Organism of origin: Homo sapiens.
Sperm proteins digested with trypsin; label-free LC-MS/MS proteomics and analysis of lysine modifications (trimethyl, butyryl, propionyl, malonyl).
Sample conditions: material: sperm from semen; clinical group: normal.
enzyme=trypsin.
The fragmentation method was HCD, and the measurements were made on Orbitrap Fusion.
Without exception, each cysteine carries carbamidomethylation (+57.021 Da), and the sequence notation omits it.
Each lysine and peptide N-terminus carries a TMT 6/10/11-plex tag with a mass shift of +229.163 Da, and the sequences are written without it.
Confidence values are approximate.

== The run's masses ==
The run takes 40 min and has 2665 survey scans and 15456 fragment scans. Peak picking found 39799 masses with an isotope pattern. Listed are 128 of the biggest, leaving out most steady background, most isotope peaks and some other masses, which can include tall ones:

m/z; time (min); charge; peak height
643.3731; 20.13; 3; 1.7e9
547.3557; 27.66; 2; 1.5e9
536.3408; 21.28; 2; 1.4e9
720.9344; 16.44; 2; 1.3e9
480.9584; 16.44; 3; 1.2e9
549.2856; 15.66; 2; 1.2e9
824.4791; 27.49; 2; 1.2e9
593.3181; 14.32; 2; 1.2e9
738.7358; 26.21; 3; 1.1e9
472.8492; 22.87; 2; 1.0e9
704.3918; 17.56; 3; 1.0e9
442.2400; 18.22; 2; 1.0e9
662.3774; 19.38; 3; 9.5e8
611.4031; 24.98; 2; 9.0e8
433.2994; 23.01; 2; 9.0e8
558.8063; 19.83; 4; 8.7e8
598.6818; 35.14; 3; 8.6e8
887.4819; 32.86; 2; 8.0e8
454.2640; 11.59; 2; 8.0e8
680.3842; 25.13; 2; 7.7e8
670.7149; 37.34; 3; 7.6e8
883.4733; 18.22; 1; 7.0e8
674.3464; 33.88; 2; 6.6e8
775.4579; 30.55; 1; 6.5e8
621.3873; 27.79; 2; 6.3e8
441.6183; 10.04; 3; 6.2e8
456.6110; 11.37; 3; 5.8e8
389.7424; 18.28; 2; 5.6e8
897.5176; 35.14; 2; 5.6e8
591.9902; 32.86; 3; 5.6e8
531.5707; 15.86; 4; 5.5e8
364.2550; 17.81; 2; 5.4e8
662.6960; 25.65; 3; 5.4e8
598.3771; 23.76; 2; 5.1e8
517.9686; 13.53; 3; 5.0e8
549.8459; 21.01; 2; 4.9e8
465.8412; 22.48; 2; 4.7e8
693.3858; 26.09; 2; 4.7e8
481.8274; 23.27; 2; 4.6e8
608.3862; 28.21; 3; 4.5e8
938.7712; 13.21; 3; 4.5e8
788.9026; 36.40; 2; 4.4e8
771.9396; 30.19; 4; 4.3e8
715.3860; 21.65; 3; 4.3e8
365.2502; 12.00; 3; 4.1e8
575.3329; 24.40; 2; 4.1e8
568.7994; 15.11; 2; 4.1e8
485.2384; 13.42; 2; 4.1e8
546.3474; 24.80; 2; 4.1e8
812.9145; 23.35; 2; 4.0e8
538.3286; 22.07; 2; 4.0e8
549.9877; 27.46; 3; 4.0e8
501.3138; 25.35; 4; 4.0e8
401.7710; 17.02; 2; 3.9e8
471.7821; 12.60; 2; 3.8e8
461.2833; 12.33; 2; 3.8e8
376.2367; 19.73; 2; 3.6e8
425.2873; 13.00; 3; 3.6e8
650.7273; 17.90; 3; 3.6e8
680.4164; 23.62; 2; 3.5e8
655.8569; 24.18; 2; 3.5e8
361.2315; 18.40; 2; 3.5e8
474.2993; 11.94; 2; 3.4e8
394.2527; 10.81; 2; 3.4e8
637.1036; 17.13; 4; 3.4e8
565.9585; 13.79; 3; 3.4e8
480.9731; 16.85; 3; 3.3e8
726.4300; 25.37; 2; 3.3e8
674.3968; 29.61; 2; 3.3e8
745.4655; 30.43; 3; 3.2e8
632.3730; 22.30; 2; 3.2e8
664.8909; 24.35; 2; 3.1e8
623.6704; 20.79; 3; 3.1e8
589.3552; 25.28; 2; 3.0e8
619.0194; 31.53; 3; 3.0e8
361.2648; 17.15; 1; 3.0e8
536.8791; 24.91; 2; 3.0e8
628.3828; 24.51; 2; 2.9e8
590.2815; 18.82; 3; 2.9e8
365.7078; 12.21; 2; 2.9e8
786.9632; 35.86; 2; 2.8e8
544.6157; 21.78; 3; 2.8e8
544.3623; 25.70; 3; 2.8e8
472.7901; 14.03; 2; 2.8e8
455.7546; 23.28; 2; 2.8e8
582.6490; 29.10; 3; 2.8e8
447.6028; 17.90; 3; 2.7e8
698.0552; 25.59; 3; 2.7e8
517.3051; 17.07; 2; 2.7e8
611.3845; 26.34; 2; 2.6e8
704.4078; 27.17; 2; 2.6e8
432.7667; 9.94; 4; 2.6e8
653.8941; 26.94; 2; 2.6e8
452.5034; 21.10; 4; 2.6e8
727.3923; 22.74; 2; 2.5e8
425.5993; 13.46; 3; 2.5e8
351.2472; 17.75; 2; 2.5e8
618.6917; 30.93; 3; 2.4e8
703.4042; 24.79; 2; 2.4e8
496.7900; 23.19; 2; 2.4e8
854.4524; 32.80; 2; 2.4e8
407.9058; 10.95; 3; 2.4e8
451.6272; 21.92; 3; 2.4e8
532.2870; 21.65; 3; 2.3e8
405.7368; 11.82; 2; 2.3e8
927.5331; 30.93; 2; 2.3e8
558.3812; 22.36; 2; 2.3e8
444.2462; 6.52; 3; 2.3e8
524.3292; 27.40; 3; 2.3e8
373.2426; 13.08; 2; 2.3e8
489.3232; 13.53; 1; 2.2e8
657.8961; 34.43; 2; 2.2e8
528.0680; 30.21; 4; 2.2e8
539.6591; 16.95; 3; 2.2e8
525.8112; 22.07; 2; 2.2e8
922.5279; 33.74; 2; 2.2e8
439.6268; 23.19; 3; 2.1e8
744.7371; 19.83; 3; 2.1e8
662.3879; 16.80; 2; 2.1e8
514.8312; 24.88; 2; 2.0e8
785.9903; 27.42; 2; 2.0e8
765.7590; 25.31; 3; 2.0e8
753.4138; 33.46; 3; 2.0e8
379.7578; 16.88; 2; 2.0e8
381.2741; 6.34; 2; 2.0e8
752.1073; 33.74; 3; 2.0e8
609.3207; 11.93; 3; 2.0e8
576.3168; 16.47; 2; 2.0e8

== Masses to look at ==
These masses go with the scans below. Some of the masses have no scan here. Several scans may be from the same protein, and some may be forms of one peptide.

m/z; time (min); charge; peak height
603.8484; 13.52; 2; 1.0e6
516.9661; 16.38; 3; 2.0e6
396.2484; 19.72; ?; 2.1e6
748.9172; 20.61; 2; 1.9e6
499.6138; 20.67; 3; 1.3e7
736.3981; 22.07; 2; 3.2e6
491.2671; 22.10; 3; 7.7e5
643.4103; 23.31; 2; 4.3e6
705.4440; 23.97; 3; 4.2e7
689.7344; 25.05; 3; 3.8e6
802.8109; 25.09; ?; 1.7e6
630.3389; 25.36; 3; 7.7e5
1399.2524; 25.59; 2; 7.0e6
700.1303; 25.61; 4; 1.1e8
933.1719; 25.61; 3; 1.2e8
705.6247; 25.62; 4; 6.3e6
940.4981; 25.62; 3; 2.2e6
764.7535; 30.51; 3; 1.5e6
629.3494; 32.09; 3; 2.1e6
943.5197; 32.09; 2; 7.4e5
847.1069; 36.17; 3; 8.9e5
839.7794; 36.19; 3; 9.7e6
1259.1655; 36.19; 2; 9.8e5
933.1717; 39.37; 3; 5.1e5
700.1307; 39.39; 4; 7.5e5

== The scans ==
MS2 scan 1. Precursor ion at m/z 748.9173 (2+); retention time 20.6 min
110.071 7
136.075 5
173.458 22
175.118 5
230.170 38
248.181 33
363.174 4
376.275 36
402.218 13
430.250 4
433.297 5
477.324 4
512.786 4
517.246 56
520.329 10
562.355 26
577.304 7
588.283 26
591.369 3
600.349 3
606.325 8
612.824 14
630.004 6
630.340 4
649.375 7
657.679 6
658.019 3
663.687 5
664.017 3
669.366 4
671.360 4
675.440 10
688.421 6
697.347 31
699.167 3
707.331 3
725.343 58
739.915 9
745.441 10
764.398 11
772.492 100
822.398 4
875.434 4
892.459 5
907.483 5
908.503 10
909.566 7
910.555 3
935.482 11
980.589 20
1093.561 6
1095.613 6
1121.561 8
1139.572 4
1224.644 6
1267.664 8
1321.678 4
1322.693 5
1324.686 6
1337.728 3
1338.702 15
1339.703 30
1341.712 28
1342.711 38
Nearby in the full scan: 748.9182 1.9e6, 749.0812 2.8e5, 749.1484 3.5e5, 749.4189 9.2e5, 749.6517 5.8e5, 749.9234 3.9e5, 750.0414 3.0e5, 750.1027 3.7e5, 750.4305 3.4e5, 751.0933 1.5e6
Top candidate: GDDAHPLWK
Probability: 99%
Protein: Phospholipid hydroperoxide glutathione peroxidase GPX4 (GPX4, P36969)
Peak assignments: {"110.071": "immonium H", "230.170": "tag ion", "363.174": "b5++", "376.275": "y1", "402.218": "b2", "517.246": "b3", "562.355": "y2", "588.283": "b4", "675.440": "y3", "697.347": "a5", "707.331": "b5-H2O", "725.343": "b5", "739.915": "parent-H2O++", "772.492": "y4", "822.398": "b6", "907.483": "a7", "935.482": "b7", "980.589": "y6", "1093.561": "a8", "1095.613": "y7", "1121.561": "b8"}

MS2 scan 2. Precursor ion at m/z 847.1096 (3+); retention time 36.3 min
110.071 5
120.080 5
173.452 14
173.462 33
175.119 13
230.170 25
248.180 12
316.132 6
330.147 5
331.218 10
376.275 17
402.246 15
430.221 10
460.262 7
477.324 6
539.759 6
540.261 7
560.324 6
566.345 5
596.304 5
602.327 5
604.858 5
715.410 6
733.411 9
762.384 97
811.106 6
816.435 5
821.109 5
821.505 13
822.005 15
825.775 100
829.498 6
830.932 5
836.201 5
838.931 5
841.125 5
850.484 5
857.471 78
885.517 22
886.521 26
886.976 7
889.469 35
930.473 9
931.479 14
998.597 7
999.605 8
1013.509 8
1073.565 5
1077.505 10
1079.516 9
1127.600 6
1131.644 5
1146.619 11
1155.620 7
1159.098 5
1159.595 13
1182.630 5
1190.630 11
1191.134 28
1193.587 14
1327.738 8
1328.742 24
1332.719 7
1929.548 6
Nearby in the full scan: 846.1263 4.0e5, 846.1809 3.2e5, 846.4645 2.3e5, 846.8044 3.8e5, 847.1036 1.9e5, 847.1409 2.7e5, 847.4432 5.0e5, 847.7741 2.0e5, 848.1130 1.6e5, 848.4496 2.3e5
Top candidate: unidentified

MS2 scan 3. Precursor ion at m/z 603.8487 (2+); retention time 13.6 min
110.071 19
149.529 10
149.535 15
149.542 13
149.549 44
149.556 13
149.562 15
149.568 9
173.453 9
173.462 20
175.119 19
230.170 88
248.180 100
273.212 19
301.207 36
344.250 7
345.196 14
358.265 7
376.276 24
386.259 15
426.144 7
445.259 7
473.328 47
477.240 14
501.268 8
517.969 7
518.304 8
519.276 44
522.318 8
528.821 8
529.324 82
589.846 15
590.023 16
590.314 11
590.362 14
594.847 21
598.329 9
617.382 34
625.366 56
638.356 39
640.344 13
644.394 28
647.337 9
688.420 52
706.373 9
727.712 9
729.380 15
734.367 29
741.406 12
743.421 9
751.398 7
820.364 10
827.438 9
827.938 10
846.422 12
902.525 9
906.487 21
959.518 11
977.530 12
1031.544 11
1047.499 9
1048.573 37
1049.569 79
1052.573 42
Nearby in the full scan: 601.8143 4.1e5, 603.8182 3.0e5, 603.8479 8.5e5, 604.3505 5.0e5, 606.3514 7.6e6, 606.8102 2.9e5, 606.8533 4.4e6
Top candidate: AW(diox)AGSPK
Probability: 90%
Protein: D-3-phosphoglycerate dehydrogenase (PHGDH, O43175)
Peak assignments: {"230.170": "tag ion", "273.212": "a1", "301.207": "b1", "358.265": "y1-H2O", "376.276": "y1", "473.328": "y2", "501.268": "b2-H2O", "519.276": "b2", "590.314": "b3", "594.847": "parent-H2O++", "617.382": "y4", "647.337": "b4", "688.420": "y5", "706.373": "a5", "734.367": "b5", "906.487": "y6"}

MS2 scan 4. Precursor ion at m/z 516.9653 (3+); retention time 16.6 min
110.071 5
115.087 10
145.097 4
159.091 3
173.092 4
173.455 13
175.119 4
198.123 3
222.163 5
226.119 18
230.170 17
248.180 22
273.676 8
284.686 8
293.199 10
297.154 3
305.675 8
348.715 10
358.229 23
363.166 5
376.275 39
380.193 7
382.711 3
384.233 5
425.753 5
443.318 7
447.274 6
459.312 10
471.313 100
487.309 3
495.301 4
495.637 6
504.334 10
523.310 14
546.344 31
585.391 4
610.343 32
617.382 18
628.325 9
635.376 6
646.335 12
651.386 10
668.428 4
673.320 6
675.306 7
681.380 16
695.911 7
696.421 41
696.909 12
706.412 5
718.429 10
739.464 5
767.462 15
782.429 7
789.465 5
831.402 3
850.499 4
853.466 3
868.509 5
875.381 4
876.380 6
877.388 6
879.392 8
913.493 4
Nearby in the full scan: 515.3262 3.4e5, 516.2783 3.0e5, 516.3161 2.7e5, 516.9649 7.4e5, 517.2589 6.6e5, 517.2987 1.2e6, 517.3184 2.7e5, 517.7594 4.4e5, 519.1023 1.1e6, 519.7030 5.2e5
Top candidate: QIPQATASM(ox)K
Probability: 99%
Protein: D-3-phosphoglycerate dehydrogenase (PHGDH, O43175)
Peak assignments: {"145.097": "int(AT-CO)", "173.092": "int(AT)", "198.123": "int(PQ-CO)", "226.119": "int(PQ)", "230.170": "tag ion", "273.676": "y3-CH4SO++", "297.154": "int(PQA)", "305.675": "y3++", "358.229": "b1", "376.275": "y1", "382.711": "y5-H2O++", "443.318": "a2", "459.312": "y2-CH4SO", "471.313": "b2", "495.637": "parent-CH4SO+++", "523.310": "y2", "546.344": "y3-CH4SO", "610.343": "y3", "617.382": "y4-CH4SO", "668.428": "a4", "681.380": "y4", "696.421": "b4", "718.429": "y5-CH4SO", "739.464": "a5", "767.462": "b5", "782.429": "y5", "789.465": "y6-CH4SO", "850.499": "b6-H2O", "853.466": "y6", "868.509": "b6"}
Looks chimeric with: GQGSSPVAMQK [z=3] - y2 504.334, y3 635.376, b5 646.335, y4 706.412, b8 913.493

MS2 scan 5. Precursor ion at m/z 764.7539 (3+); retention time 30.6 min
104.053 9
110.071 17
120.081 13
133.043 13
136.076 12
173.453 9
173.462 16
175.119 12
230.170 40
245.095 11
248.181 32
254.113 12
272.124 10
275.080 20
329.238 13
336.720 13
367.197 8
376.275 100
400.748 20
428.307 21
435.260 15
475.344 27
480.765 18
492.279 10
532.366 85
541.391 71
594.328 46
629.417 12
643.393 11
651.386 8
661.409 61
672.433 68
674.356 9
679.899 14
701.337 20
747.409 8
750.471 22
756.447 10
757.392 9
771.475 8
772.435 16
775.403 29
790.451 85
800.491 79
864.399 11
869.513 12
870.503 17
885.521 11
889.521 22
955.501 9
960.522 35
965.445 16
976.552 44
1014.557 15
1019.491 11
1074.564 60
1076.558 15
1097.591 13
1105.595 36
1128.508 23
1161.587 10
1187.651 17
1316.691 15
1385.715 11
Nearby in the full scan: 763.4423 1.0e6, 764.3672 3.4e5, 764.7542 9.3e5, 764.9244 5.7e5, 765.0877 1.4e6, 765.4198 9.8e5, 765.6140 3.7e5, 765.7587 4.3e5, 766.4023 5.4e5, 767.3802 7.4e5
Top candidate: VVLMQCNIESVEEGVK
Probability: 99%
Protein: Nuclear receptor-binding protein (NRBP1, Q9UHY1)
Peak assignments: {"104.053": "immonium M", "133.043": "immonium C(cam)", "230.170": "tag ion", "275.080": "int(CN)", "329.238": "b1", "376.275": "y1", "428.307": "b2", "475.344": "y2", "532.366": "y3", "541.391": "b3", "643.393": "y4-H2O", "661.409": "y4", "672.433": "b4", "772.435": "y5-H2O", "790.451": "y5", "800.491": "b5", "889.521": "y6", "960.522": "b6", "976.552": "y7", "1074.564": "b7", "1105.595": "y8", "1187.651": "b8", "1316.691": "b9", "1385.715": "b10-H2O"}

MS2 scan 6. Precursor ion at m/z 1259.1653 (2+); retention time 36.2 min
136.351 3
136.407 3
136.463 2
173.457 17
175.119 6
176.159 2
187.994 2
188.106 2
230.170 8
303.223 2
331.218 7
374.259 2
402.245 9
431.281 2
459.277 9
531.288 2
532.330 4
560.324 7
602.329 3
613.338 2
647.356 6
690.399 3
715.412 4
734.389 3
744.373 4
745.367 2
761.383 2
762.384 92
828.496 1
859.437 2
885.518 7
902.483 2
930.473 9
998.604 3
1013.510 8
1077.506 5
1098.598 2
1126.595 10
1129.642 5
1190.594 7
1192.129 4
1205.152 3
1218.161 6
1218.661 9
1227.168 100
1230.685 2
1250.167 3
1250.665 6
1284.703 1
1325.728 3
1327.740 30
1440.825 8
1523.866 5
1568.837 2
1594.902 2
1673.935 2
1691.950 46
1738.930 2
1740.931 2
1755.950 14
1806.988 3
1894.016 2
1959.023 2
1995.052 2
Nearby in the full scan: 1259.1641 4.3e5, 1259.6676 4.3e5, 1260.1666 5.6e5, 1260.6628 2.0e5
Top candidate: TQTSDPAM(ox)LPTMIGLLAEAGVR
Probability: 99%
Protein: D-3-phosphoglycerate dehydrogenase (PHGDH, O43175)
Peak assignments: {"175.119": "y1", "230.170": "tag ion", "303.223": "a1", "331.218": "b1", "402.245": "y4", "431.281": "a2", "459.277": "b2", "531.288": "y5", "532.330": "a3", "560.324": "b3", "602.329": "y6", "613.338": "int(PTMIGL)", "647.356": "b4", "715.412": "y7", "734.389": "a5", "744.373": "b5-H2O", "762.384": "b5", "828.496": "y8", "859.437": "b6", "885.518": "y9", "902.483": "a7", "930.473": "b7", "998.604": "y10", "1013.510": "b8-CH4SO", "1077.506": "b8", "1126.595": "b9-CH4SO", "1129.642": "y11", "1190.594": "b9", "1227.168": "parent-CH4SO++", "1230.685": "y12", "1250.167": "parent-H2O++", "1250.665": "parent-NH3++", "1327.740": "y13", "1440.825": "y14", "1523.866": "y15-CH4SO", "1594.902": "y16-CH4SO", "1691.950": "y17-CH4SO", "1738.930": "y17-NH3", "1755.950": "y17", "1806.988": "y18-CH4SO", "1894.016": "y19-CH4SO", "1995.052": "y20-CH4SO"}

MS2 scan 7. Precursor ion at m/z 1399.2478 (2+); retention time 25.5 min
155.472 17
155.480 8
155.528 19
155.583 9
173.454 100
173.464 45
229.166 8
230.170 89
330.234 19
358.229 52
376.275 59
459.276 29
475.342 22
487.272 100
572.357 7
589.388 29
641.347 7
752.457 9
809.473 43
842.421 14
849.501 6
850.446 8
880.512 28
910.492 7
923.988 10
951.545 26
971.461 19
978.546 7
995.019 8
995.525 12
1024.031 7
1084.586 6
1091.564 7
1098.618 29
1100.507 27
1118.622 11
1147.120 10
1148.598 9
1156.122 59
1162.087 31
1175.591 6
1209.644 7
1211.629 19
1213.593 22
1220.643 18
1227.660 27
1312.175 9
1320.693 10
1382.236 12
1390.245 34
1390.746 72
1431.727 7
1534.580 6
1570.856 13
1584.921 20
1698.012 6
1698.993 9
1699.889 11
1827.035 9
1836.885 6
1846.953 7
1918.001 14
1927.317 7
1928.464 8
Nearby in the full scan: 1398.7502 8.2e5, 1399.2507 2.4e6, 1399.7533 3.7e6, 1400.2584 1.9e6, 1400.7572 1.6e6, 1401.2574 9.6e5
Top candidate: QEPGSNEEIKEFAAGYNVK
Probability: 99%
Protein: Phospholipid hydroperoxide glutathione peroxidase GPX4 (GPX4, P36969)
Peak assignments: {"230.170": "tag ion", "330.234": "a1", "358.229": "b1", "376.275": "y1", "459.276": "a2", "475.342": "y2", "487.272": "b2", "572.357": "y3-NH3", "589.388": "y3", "641.347": "b4", "752.457": "y4", "809.473": "y5", "842.421": "b6", "849.501": "y11++", "850.446": "b11++", "880.512": "y6", "923.988": "b12++", "951.545": "y7", "971.461": "b7", "978.546": "y13++", "995.019": "b14++", "995.525": "b14++ M+1", "1098.618": "y8", "1100.507": "b8", "1147.120": "y17-H2O++", "1156.122": "y17++", "1162.087": "b17++", "1209.644": "y9-H2O", "1211.629": "b18++", "1213.593": "b9", "1220.643": "y18++", "1227.660": "y9", "1390.245": "parent-H2O++", "1390.746": "parent-NH3++", "1570.856": "b10", "1584.921": "y10", "1698.012": "y11", "1699.889": "b11", "1827.035": "y12", "1846.953": "b12", "1918.001": "b13"}

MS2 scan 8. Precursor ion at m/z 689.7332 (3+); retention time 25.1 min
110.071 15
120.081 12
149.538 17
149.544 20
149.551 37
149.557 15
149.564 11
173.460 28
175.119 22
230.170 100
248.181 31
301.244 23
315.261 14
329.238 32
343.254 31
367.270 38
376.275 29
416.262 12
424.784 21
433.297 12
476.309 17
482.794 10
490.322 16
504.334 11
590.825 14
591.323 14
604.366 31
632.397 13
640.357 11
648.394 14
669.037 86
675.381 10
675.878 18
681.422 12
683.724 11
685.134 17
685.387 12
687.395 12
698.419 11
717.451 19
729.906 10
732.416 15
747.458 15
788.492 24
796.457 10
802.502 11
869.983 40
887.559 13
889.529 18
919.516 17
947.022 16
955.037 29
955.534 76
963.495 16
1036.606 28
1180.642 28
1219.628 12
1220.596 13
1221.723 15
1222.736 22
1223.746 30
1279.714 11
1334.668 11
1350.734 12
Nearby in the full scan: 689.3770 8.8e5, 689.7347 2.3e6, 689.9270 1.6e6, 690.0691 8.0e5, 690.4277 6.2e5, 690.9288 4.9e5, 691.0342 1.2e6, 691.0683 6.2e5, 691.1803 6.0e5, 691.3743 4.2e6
Top candidate: VFQIAVGCDDKK
Probability: 99%
Protein: Cation channel sperm-associated auxiliary subunit epsilon (CATSPERE, Q5SY80)
Peak assignments: {"120.081": "immonium F", "230.170": "tag ion", "301.244": "a1", "329.238": "b1", "367.270": "y2++", "376.275": "y1", "424.784": "y3++", "476.309": "b2", "590.825": "y6++", "591.323": "y6++ M+1", "604.366": "b3", "640.357": "y7++", "675.878": "y8++", "683.724": "parent-H2O+++", "717.451": "b4", "732.416": "y9++", "788.492": "b5", "796.457": "y10++", "869.983": "y11++", "887.559": "b6", "1180.642": "y6", "1219.628": "b9", "1279.714": "y7", "1334.668": "b10", "1350.734": "y8"}
Looks chimeric with: LFSAVQQK [z=2] - b2 490.322, y2 504.334, y3 632.397, b4 648.394, b5 747.458, y5 802.502, y6 889.529, y7 1036.606

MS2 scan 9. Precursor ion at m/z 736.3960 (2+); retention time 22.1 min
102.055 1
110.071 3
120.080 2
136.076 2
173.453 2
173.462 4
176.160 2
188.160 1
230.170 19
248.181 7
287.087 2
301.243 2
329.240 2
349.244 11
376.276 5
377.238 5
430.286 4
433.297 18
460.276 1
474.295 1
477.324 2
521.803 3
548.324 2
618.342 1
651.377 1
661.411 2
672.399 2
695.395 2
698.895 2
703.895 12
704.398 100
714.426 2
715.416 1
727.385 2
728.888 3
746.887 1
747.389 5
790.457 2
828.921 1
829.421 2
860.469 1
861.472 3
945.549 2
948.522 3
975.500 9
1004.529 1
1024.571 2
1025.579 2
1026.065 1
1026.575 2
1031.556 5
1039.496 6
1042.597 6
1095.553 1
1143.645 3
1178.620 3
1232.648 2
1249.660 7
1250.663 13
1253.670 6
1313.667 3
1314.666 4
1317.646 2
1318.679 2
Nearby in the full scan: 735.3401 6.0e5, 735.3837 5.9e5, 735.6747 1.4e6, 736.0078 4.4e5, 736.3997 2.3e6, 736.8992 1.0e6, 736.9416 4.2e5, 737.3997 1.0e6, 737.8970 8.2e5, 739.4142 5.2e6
Top candidate: FM(ox)GTELN(deam)GK
Probability: 99%
Protein: D-3-phosphoglycerate dehydrogenase (PHGDH, O43175)
Peak assignments: {"102.055": "immonium E", "120.080": "immonium F", "230.170": "tag ion", "349.244": "a1", "376.276": "y1", "377.238": "b1", "433.297": "y2", "460.276": "b2-CH4SO", "548.324": "y3", "618.342": "b4-CH4SO", "661.411": "y4", "704.398": "parent-CH4SO++", "727.385": "parent-H2O++", "747.389": "b5-CH4SO", "790.457": "y5", "860.469": "b6-CH4SO", "948.522": "y7", "975.500": "b7-CH4SO", "1031.556": "y8-CH4SO", "1039.496": "b7", "1095.553": "y8"}

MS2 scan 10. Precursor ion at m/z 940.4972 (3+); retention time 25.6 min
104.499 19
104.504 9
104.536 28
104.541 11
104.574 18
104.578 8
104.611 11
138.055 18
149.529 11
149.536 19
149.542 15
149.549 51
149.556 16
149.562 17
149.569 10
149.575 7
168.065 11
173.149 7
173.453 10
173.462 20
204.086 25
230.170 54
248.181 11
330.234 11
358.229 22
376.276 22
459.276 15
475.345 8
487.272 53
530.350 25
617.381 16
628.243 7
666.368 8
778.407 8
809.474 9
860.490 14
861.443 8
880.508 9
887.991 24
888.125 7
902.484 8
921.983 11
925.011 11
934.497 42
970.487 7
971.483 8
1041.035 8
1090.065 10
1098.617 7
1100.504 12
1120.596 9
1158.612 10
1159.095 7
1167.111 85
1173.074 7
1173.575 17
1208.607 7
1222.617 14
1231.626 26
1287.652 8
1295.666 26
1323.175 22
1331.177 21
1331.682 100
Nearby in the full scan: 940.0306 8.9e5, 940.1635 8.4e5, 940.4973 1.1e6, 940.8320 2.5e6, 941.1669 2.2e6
Compared with scan 7, the neutral mass is about 21.99 Da heavier. Recurring here: that scan's b1, b2, b8, y1, y2, y5, y6 and y8. Moved by the same mass, divided by the ion's charge: that scan's b11++ to 861.443, b17++ to 1173.074, b18++ to 1222.617, y11++ to 860.490, y17++ to 1167.111.
Top candidate: QEPGSNEEIKEFAAGYNVK with a sodium ion in place of a proton (+21.982 Da) (unlocalised)
Probability: 90%
Protein: Phospholipid hydroperoxide glutathione peroxidase GPX4 (GPX4, P36969)
Peak assignments: {"230.170": "tag ion", "330.234": "a1", "358.229": "b1", "376.276": "y1", "459.276": "a2", "475.345": "y2", "487.272": "b2", "778.407": "y17+++", "809.474": "y5", "860.490": "y11++", "861.443": "b11++", "880.508": "y6", "925.011": "y12++", "934.497": "parent-H2O+++", "970.487": "b13++", "1090.065": "y15++", "1098.617": "y8", "1100.504": "b8", "1158.612": "y17-NH3++", "1167.111": "y17++", "1173.074": "b17++", "1173.575": "b17++ M+1", "1222.617": "b18++", "1231.626": "y18++"}

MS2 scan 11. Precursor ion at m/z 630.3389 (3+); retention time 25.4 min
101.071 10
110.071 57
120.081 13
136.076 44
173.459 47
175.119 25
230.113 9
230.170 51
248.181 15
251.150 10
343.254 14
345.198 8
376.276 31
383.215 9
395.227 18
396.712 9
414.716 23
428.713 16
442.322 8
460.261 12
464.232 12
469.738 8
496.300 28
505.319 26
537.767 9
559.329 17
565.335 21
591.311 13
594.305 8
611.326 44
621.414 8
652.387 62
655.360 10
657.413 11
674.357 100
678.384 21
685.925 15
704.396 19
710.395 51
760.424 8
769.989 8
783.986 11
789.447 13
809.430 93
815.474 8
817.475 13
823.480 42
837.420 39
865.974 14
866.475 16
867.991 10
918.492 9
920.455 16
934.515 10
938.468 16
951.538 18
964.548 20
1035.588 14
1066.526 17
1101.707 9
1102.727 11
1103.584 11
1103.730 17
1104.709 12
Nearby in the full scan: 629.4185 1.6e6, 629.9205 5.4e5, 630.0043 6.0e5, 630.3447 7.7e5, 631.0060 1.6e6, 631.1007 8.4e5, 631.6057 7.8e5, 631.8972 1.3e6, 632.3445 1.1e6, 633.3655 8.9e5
Top candidate: TEVN(deam)YTQLVDLHAR
Probability: 99%
Protein: Phospholipid hydroperoxide glutathione peroxidase GPX4 (GPX4, P36969)
Peak assignments: {"101.071": "immonium Q", "110.071": "immonium H", "136.076": "immonium Y", "175.119": "y1", "230.113": "int(TQ)", "230.170": "tag ion", "251.150": "int(LH)", "383.215": "y3", "460.261": "b2", "496.300": "y4", "559.329": "b3", "594.305": "y5-NH3", "611.326": "y5", "674.357": "b4", "710.395": "y6", "809.430": "a5", "823.480": "y7", "837.420": "b5", "920.455": "b6-H2O", "934.515": "y8-NH3", "938.468": "b6", "951.538": "y8", "1066.526": "b7"}

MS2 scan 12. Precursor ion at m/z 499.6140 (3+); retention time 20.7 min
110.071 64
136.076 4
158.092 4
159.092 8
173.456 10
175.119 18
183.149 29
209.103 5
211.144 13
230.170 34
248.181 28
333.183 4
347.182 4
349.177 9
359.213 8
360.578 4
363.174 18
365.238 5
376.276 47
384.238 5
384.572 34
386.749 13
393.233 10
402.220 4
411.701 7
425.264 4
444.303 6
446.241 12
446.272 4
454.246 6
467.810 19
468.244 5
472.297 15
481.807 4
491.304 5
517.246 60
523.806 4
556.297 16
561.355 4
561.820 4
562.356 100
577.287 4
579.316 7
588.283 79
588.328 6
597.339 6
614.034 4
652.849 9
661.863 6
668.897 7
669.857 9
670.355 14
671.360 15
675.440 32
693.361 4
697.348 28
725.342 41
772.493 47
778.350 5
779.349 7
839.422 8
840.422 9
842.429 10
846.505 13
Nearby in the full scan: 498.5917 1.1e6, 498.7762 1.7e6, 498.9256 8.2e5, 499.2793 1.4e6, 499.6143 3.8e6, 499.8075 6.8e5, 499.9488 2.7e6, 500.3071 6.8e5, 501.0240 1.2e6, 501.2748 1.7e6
Same neutral mass as scan 1, at another charge and at about the same time. Shared peaks include scan 1's b3, b4, b5, b5++, y1, y2, y3 and y4.
Top candidate: GDDAHPLWK
Probability: 99%
Protein: Phospholipid hydroperoxide glutathione peroxidase GPX4 (GPX4, P36969)
Peak assignments: {"110.071": "immonium H", "159.092": "immonium W", "183.149": "int(PL-CO)", "209.103": "int(AH)", "211.144": "int(PL)", "230.170": "tag ion", "363.174": "b5++", "376.276": "y1", "386.749": "y4++", "402.220": "b2", "411.701": "b6++", "468.244": "b7++", "517.246": "b3", "562.356": "y2", "588.283": "b4", "675.440": "y3", "697.348": "a5", "725.342": "b5", "772.493": "y4"}

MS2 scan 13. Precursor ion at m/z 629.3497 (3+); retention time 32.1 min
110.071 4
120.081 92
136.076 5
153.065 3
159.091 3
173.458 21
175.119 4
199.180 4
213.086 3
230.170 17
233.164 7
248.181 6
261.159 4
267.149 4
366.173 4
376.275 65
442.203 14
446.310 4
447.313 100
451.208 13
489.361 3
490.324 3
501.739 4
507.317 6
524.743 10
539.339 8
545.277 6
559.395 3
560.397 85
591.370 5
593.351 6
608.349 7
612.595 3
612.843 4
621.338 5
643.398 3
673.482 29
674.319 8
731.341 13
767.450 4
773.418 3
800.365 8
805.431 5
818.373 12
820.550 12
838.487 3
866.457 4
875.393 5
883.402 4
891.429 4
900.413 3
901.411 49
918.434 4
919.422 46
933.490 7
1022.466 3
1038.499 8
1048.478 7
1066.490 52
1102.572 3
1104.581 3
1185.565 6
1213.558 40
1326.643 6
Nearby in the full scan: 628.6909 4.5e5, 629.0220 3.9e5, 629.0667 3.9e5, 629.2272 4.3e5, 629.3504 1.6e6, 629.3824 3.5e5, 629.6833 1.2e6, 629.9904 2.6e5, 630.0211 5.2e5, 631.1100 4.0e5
Top candidate: EGEEGSTFFILAK
Probability: 99%
Protein: cGMP-dependent protein kinase 2 (PRKG2, Q13237)
Peak assignments: {"120.081": "immonium F", "230.170": "tag ion", "233.164": "int(FI-CO)", "261.159": "int(FI)", "376.275": "y1", "447.313": "y2", "545.277": "b3", "560.397": "y3", "673.482": "y4", "674.319": "b4", "731.341": "b5", "800.365": "b6-H2O", "818.373": "b6", "820.550": "y5", "891.429": "a7", "901.411": "b7-H2O", "919.422": "b7", "1038.499": "a8", "1048.478": "b8-H2O", "1066.490": "b8", "1185.565": "a9", "1213.558": "b9", "1326.643": "b10"}

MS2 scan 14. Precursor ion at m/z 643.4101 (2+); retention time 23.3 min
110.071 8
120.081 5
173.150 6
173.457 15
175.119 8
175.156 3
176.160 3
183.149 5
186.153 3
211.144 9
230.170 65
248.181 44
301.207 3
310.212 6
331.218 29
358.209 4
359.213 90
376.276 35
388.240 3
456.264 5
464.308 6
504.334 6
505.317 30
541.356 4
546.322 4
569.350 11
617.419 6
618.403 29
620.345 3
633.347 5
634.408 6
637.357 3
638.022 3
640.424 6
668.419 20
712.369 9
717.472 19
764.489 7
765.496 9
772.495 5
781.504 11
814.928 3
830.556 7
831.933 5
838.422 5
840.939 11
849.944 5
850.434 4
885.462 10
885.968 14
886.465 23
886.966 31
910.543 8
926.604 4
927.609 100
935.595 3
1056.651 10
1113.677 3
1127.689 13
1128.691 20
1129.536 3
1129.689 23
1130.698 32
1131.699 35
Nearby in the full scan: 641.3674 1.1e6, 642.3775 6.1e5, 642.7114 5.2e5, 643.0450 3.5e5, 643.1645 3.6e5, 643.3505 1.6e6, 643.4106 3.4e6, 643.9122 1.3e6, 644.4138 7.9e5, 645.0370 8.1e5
Top candidate: EPLVIEK
Probability: 99%
Protein: Phospholipid hydroperoxide glutathione peroxidase GPX4 (GPX4, P36969)
Peak assignments: {"183.149": "int(PL-CO)", "211.144": "int(PL)", "230.170": "tag ion", "310.212": "int(PLV)", "331.218": "a1", "359.213": "b1", "376.276": "y1", "456.264": "b2", "464.308": "y6++", "505.317": "y2", "541.356": "a3", "569.350": "b3", "618.403": "y3", "634.408": "parent-H2O++", "640.424": "a4", "668.419": "b4", "717.472": "y4", "781.504": "b5", "830.556": "y5", "910.543": "b6", "927.609": "y6"}

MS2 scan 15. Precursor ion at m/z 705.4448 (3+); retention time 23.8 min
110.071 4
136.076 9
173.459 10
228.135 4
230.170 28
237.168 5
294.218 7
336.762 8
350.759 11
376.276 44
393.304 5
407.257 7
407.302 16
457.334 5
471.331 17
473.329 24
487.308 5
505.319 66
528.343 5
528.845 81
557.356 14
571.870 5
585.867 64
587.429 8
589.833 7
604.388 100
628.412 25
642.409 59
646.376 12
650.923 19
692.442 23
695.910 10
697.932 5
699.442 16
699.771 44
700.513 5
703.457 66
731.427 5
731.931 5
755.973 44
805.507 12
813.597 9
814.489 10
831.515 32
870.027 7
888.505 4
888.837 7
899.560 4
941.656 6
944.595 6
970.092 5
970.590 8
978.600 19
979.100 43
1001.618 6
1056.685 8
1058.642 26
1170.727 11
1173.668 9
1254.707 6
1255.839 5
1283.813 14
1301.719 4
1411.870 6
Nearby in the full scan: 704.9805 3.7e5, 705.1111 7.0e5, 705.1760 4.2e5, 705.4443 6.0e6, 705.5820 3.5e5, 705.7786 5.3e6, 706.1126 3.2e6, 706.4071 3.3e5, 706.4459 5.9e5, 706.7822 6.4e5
Top candidate: KILQDGGLQVVEK
Probability: 99%
Protein: D-3-phosphoglycerate dehydrogenase (PHGDH, O43175)
Peak assignments: {"228.135": "int(QV)", "230.170": "tag ion", "294.218": "b1++", "350.759": "b2++", "376.276": "y1", "407.257": "y5-H2O++", "407.302": "b3++", "471.331": "b4++", "487.308": "y2-H2O", "505.319": "y2", "528.845": "b5++", "557.356": "b6++", "585.867": "b7++", "587.429": "b1", "604.388": "y3", "642.409": "b8++", "699.442": "parent-H2O+++", "699.771": "parent-NH3+++", "700.513": "b2", "703.457": "y4", "755.973": "b10++", "805.507": "b11++", "813.597": "b3", "814.489": "y5-NH3", "831.515": "y5", "870.027": "b12++", "941.656": "b4", "944.595": "y6", "1001.618": "y7", "1056.685": "b5", "1058.642": "y8", "1170.727": "b7", "1173.668": "y9", "1283.813": "b8", "1301.719": "y10", "1411.870": "b9"}

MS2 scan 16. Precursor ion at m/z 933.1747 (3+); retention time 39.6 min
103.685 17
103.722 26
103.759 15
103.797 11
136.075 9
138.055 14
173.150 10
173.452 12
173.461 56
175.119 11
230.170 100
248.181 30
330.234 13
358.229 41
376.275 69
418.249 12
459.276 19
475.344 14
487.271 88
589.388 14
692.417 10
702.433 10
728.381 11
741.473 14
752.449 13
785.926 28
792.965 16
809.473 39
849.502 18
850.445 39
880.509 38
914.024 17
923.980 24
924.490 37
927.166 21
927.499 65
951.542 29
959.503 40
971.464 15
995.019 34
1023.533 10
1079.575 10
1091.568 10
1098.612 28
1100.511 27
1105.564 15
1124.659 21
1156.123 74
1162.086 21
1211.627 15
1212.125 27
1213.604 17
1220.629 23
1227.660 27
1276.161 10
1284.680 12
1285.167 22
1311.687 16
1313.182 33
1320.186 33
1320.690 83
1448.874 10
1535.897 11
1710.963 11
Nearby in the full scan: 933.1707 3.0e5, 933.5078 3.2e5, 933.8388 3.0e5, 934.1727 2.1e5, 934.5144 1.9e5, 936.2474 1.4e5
The same neutral mass as scan 7, at another charge, but 14 min later. The peaks in common include that scan's y5, y6, y7, y8, y9, y11++, y17++ and y18++.
Top candidate: QEPGSNEEIKEFAAGYNVK
Probability: 99%
Protein: Phospholipid hydroperoxide glutathione peroxidase GPX4 (GPX4, P36969)
Peak assignments: {"136.075": "immonium Y", "230.170": "tag ion", "330.234": "a1", "358.229": "b1", "376.275": "y1", "459.276": "a2", "475.344": "y2", "487.271": "b2", "589.388": "y3", "728.381": "b5", "752.449": "y4", "785.926": "b10++", "792.965": "y10++", "809.473": "y5", "849.502": "y11++", "850.445": "b11++", "880.509": "y6", "914.024": "y12++", "923.980": "b12++", "924.490": "b12++ M+1", "927.166": "parent-H2O+++", "927.499": "parent-NH3+++", "951.542": "y7", "959.503": "b13++", "971.464": "b7", "995.019": "b14++", "1023.533": "b15++", "1098.612": "y8", "1100.511": "b8", "1156.123": "y17++", "1162.086": "b17++", "1211.627": "b18++", "1212.125": "y18-NH3++", "1213.604": "b9", "1220.629": "y18++", "1227.660": "y9"}

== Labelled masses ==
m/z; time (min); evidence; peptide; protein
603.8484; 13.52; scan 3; AW(diox)AGSPK; PHGDH
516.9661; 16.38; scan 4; QIPQATASM(ox)K; PHGDH
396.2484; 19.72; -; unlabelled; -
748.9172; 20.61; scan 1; GDDAHPLWK; GPX4
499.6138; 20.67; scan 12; GDDAHPLWK; GPX4
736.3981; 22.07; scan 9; FM(ox)GTELN(deam)GK; PHGDH
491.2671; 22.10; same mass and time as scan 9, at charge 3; FM(ox)GTELN(deam)GK; PHGDH
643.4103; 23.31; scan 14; EPLVIEK; GPX4
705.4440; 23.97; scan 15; KILQDGGLQVVEK; PHGDH
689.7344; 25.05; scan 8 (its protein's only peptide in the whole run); VFQIAVGCDDKK; CATSPERE (rests on one peptide)
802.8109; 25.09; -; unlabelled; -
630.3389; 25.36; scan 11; TEVN(deam)YTQLVDLHAR; GPX4
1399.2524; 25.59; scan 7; QEPGSNEEIKEFAAGYNVK; GPX4
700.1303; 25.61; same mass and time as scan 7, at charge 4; QEPGSNEEIKEFAAGYNVK; GPX4
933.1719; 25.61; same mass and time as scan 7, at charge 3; QEPGSNEEIKEFAAGYNVK; GPX4
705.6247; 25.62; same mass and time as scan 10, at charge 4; QEPGSNEEIKEFAAGYNVK, carrying a sodium ion in place of a proton (+21.982 Da) at an undetermined site; GPX4
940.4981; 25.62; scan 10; QEPGSNEEIKEFAAGYNVK and a sodium ion in place of a proton (+21.982 Da), position not fixed by the fragments; GPX4
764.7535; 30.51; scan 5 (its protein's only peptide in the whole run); VVLMQCNIESVEEGVK; NRBP1 (rests on one peptide)
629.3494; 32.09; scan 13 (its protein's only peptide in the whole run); EGEEGSTFFILAK; PRKG2 (rests on one peptide)
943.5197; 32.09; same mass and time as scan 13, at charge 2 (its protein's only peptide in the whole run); EGEEGSTFFILAK; PRKG2 (rests on one peptide)
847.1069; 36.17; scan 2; unlabelled; -
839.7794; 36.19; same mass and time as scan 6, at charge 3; TQTSDPAM(ox)LPTMIGLLAEAGVR; PHGDH
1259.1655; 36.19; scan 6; TQTSDPAM(ox)LPTMIGLLAEAGVR; PHGDH
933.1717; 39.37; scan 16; QEPGSNEEIKEFAAGYNVK; GPX4
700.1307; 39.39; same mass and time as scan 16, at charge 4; QEPGSNEEIKEFAAGYNVK; GPX4

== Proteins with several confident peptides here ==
- Scans 1, 7, 10, 11, 12, 14 and 16: 4 peptides of Phospholipid hydroperoxide glutathione peroxidase GPX4 (GPX4, P36969). These scans cover residues 76-89, 108-126, 137-145 and 185-191 of its 197 residues.
- Scans 3, 4, 6, 9 and 15: 5 peptides of D-3-phosphoglycerate dehydrogenase (PHGDH, O43175). These scans cover residues 21-33, 120-129, 138-146, 345-351 and 470-491 of its 533 residues.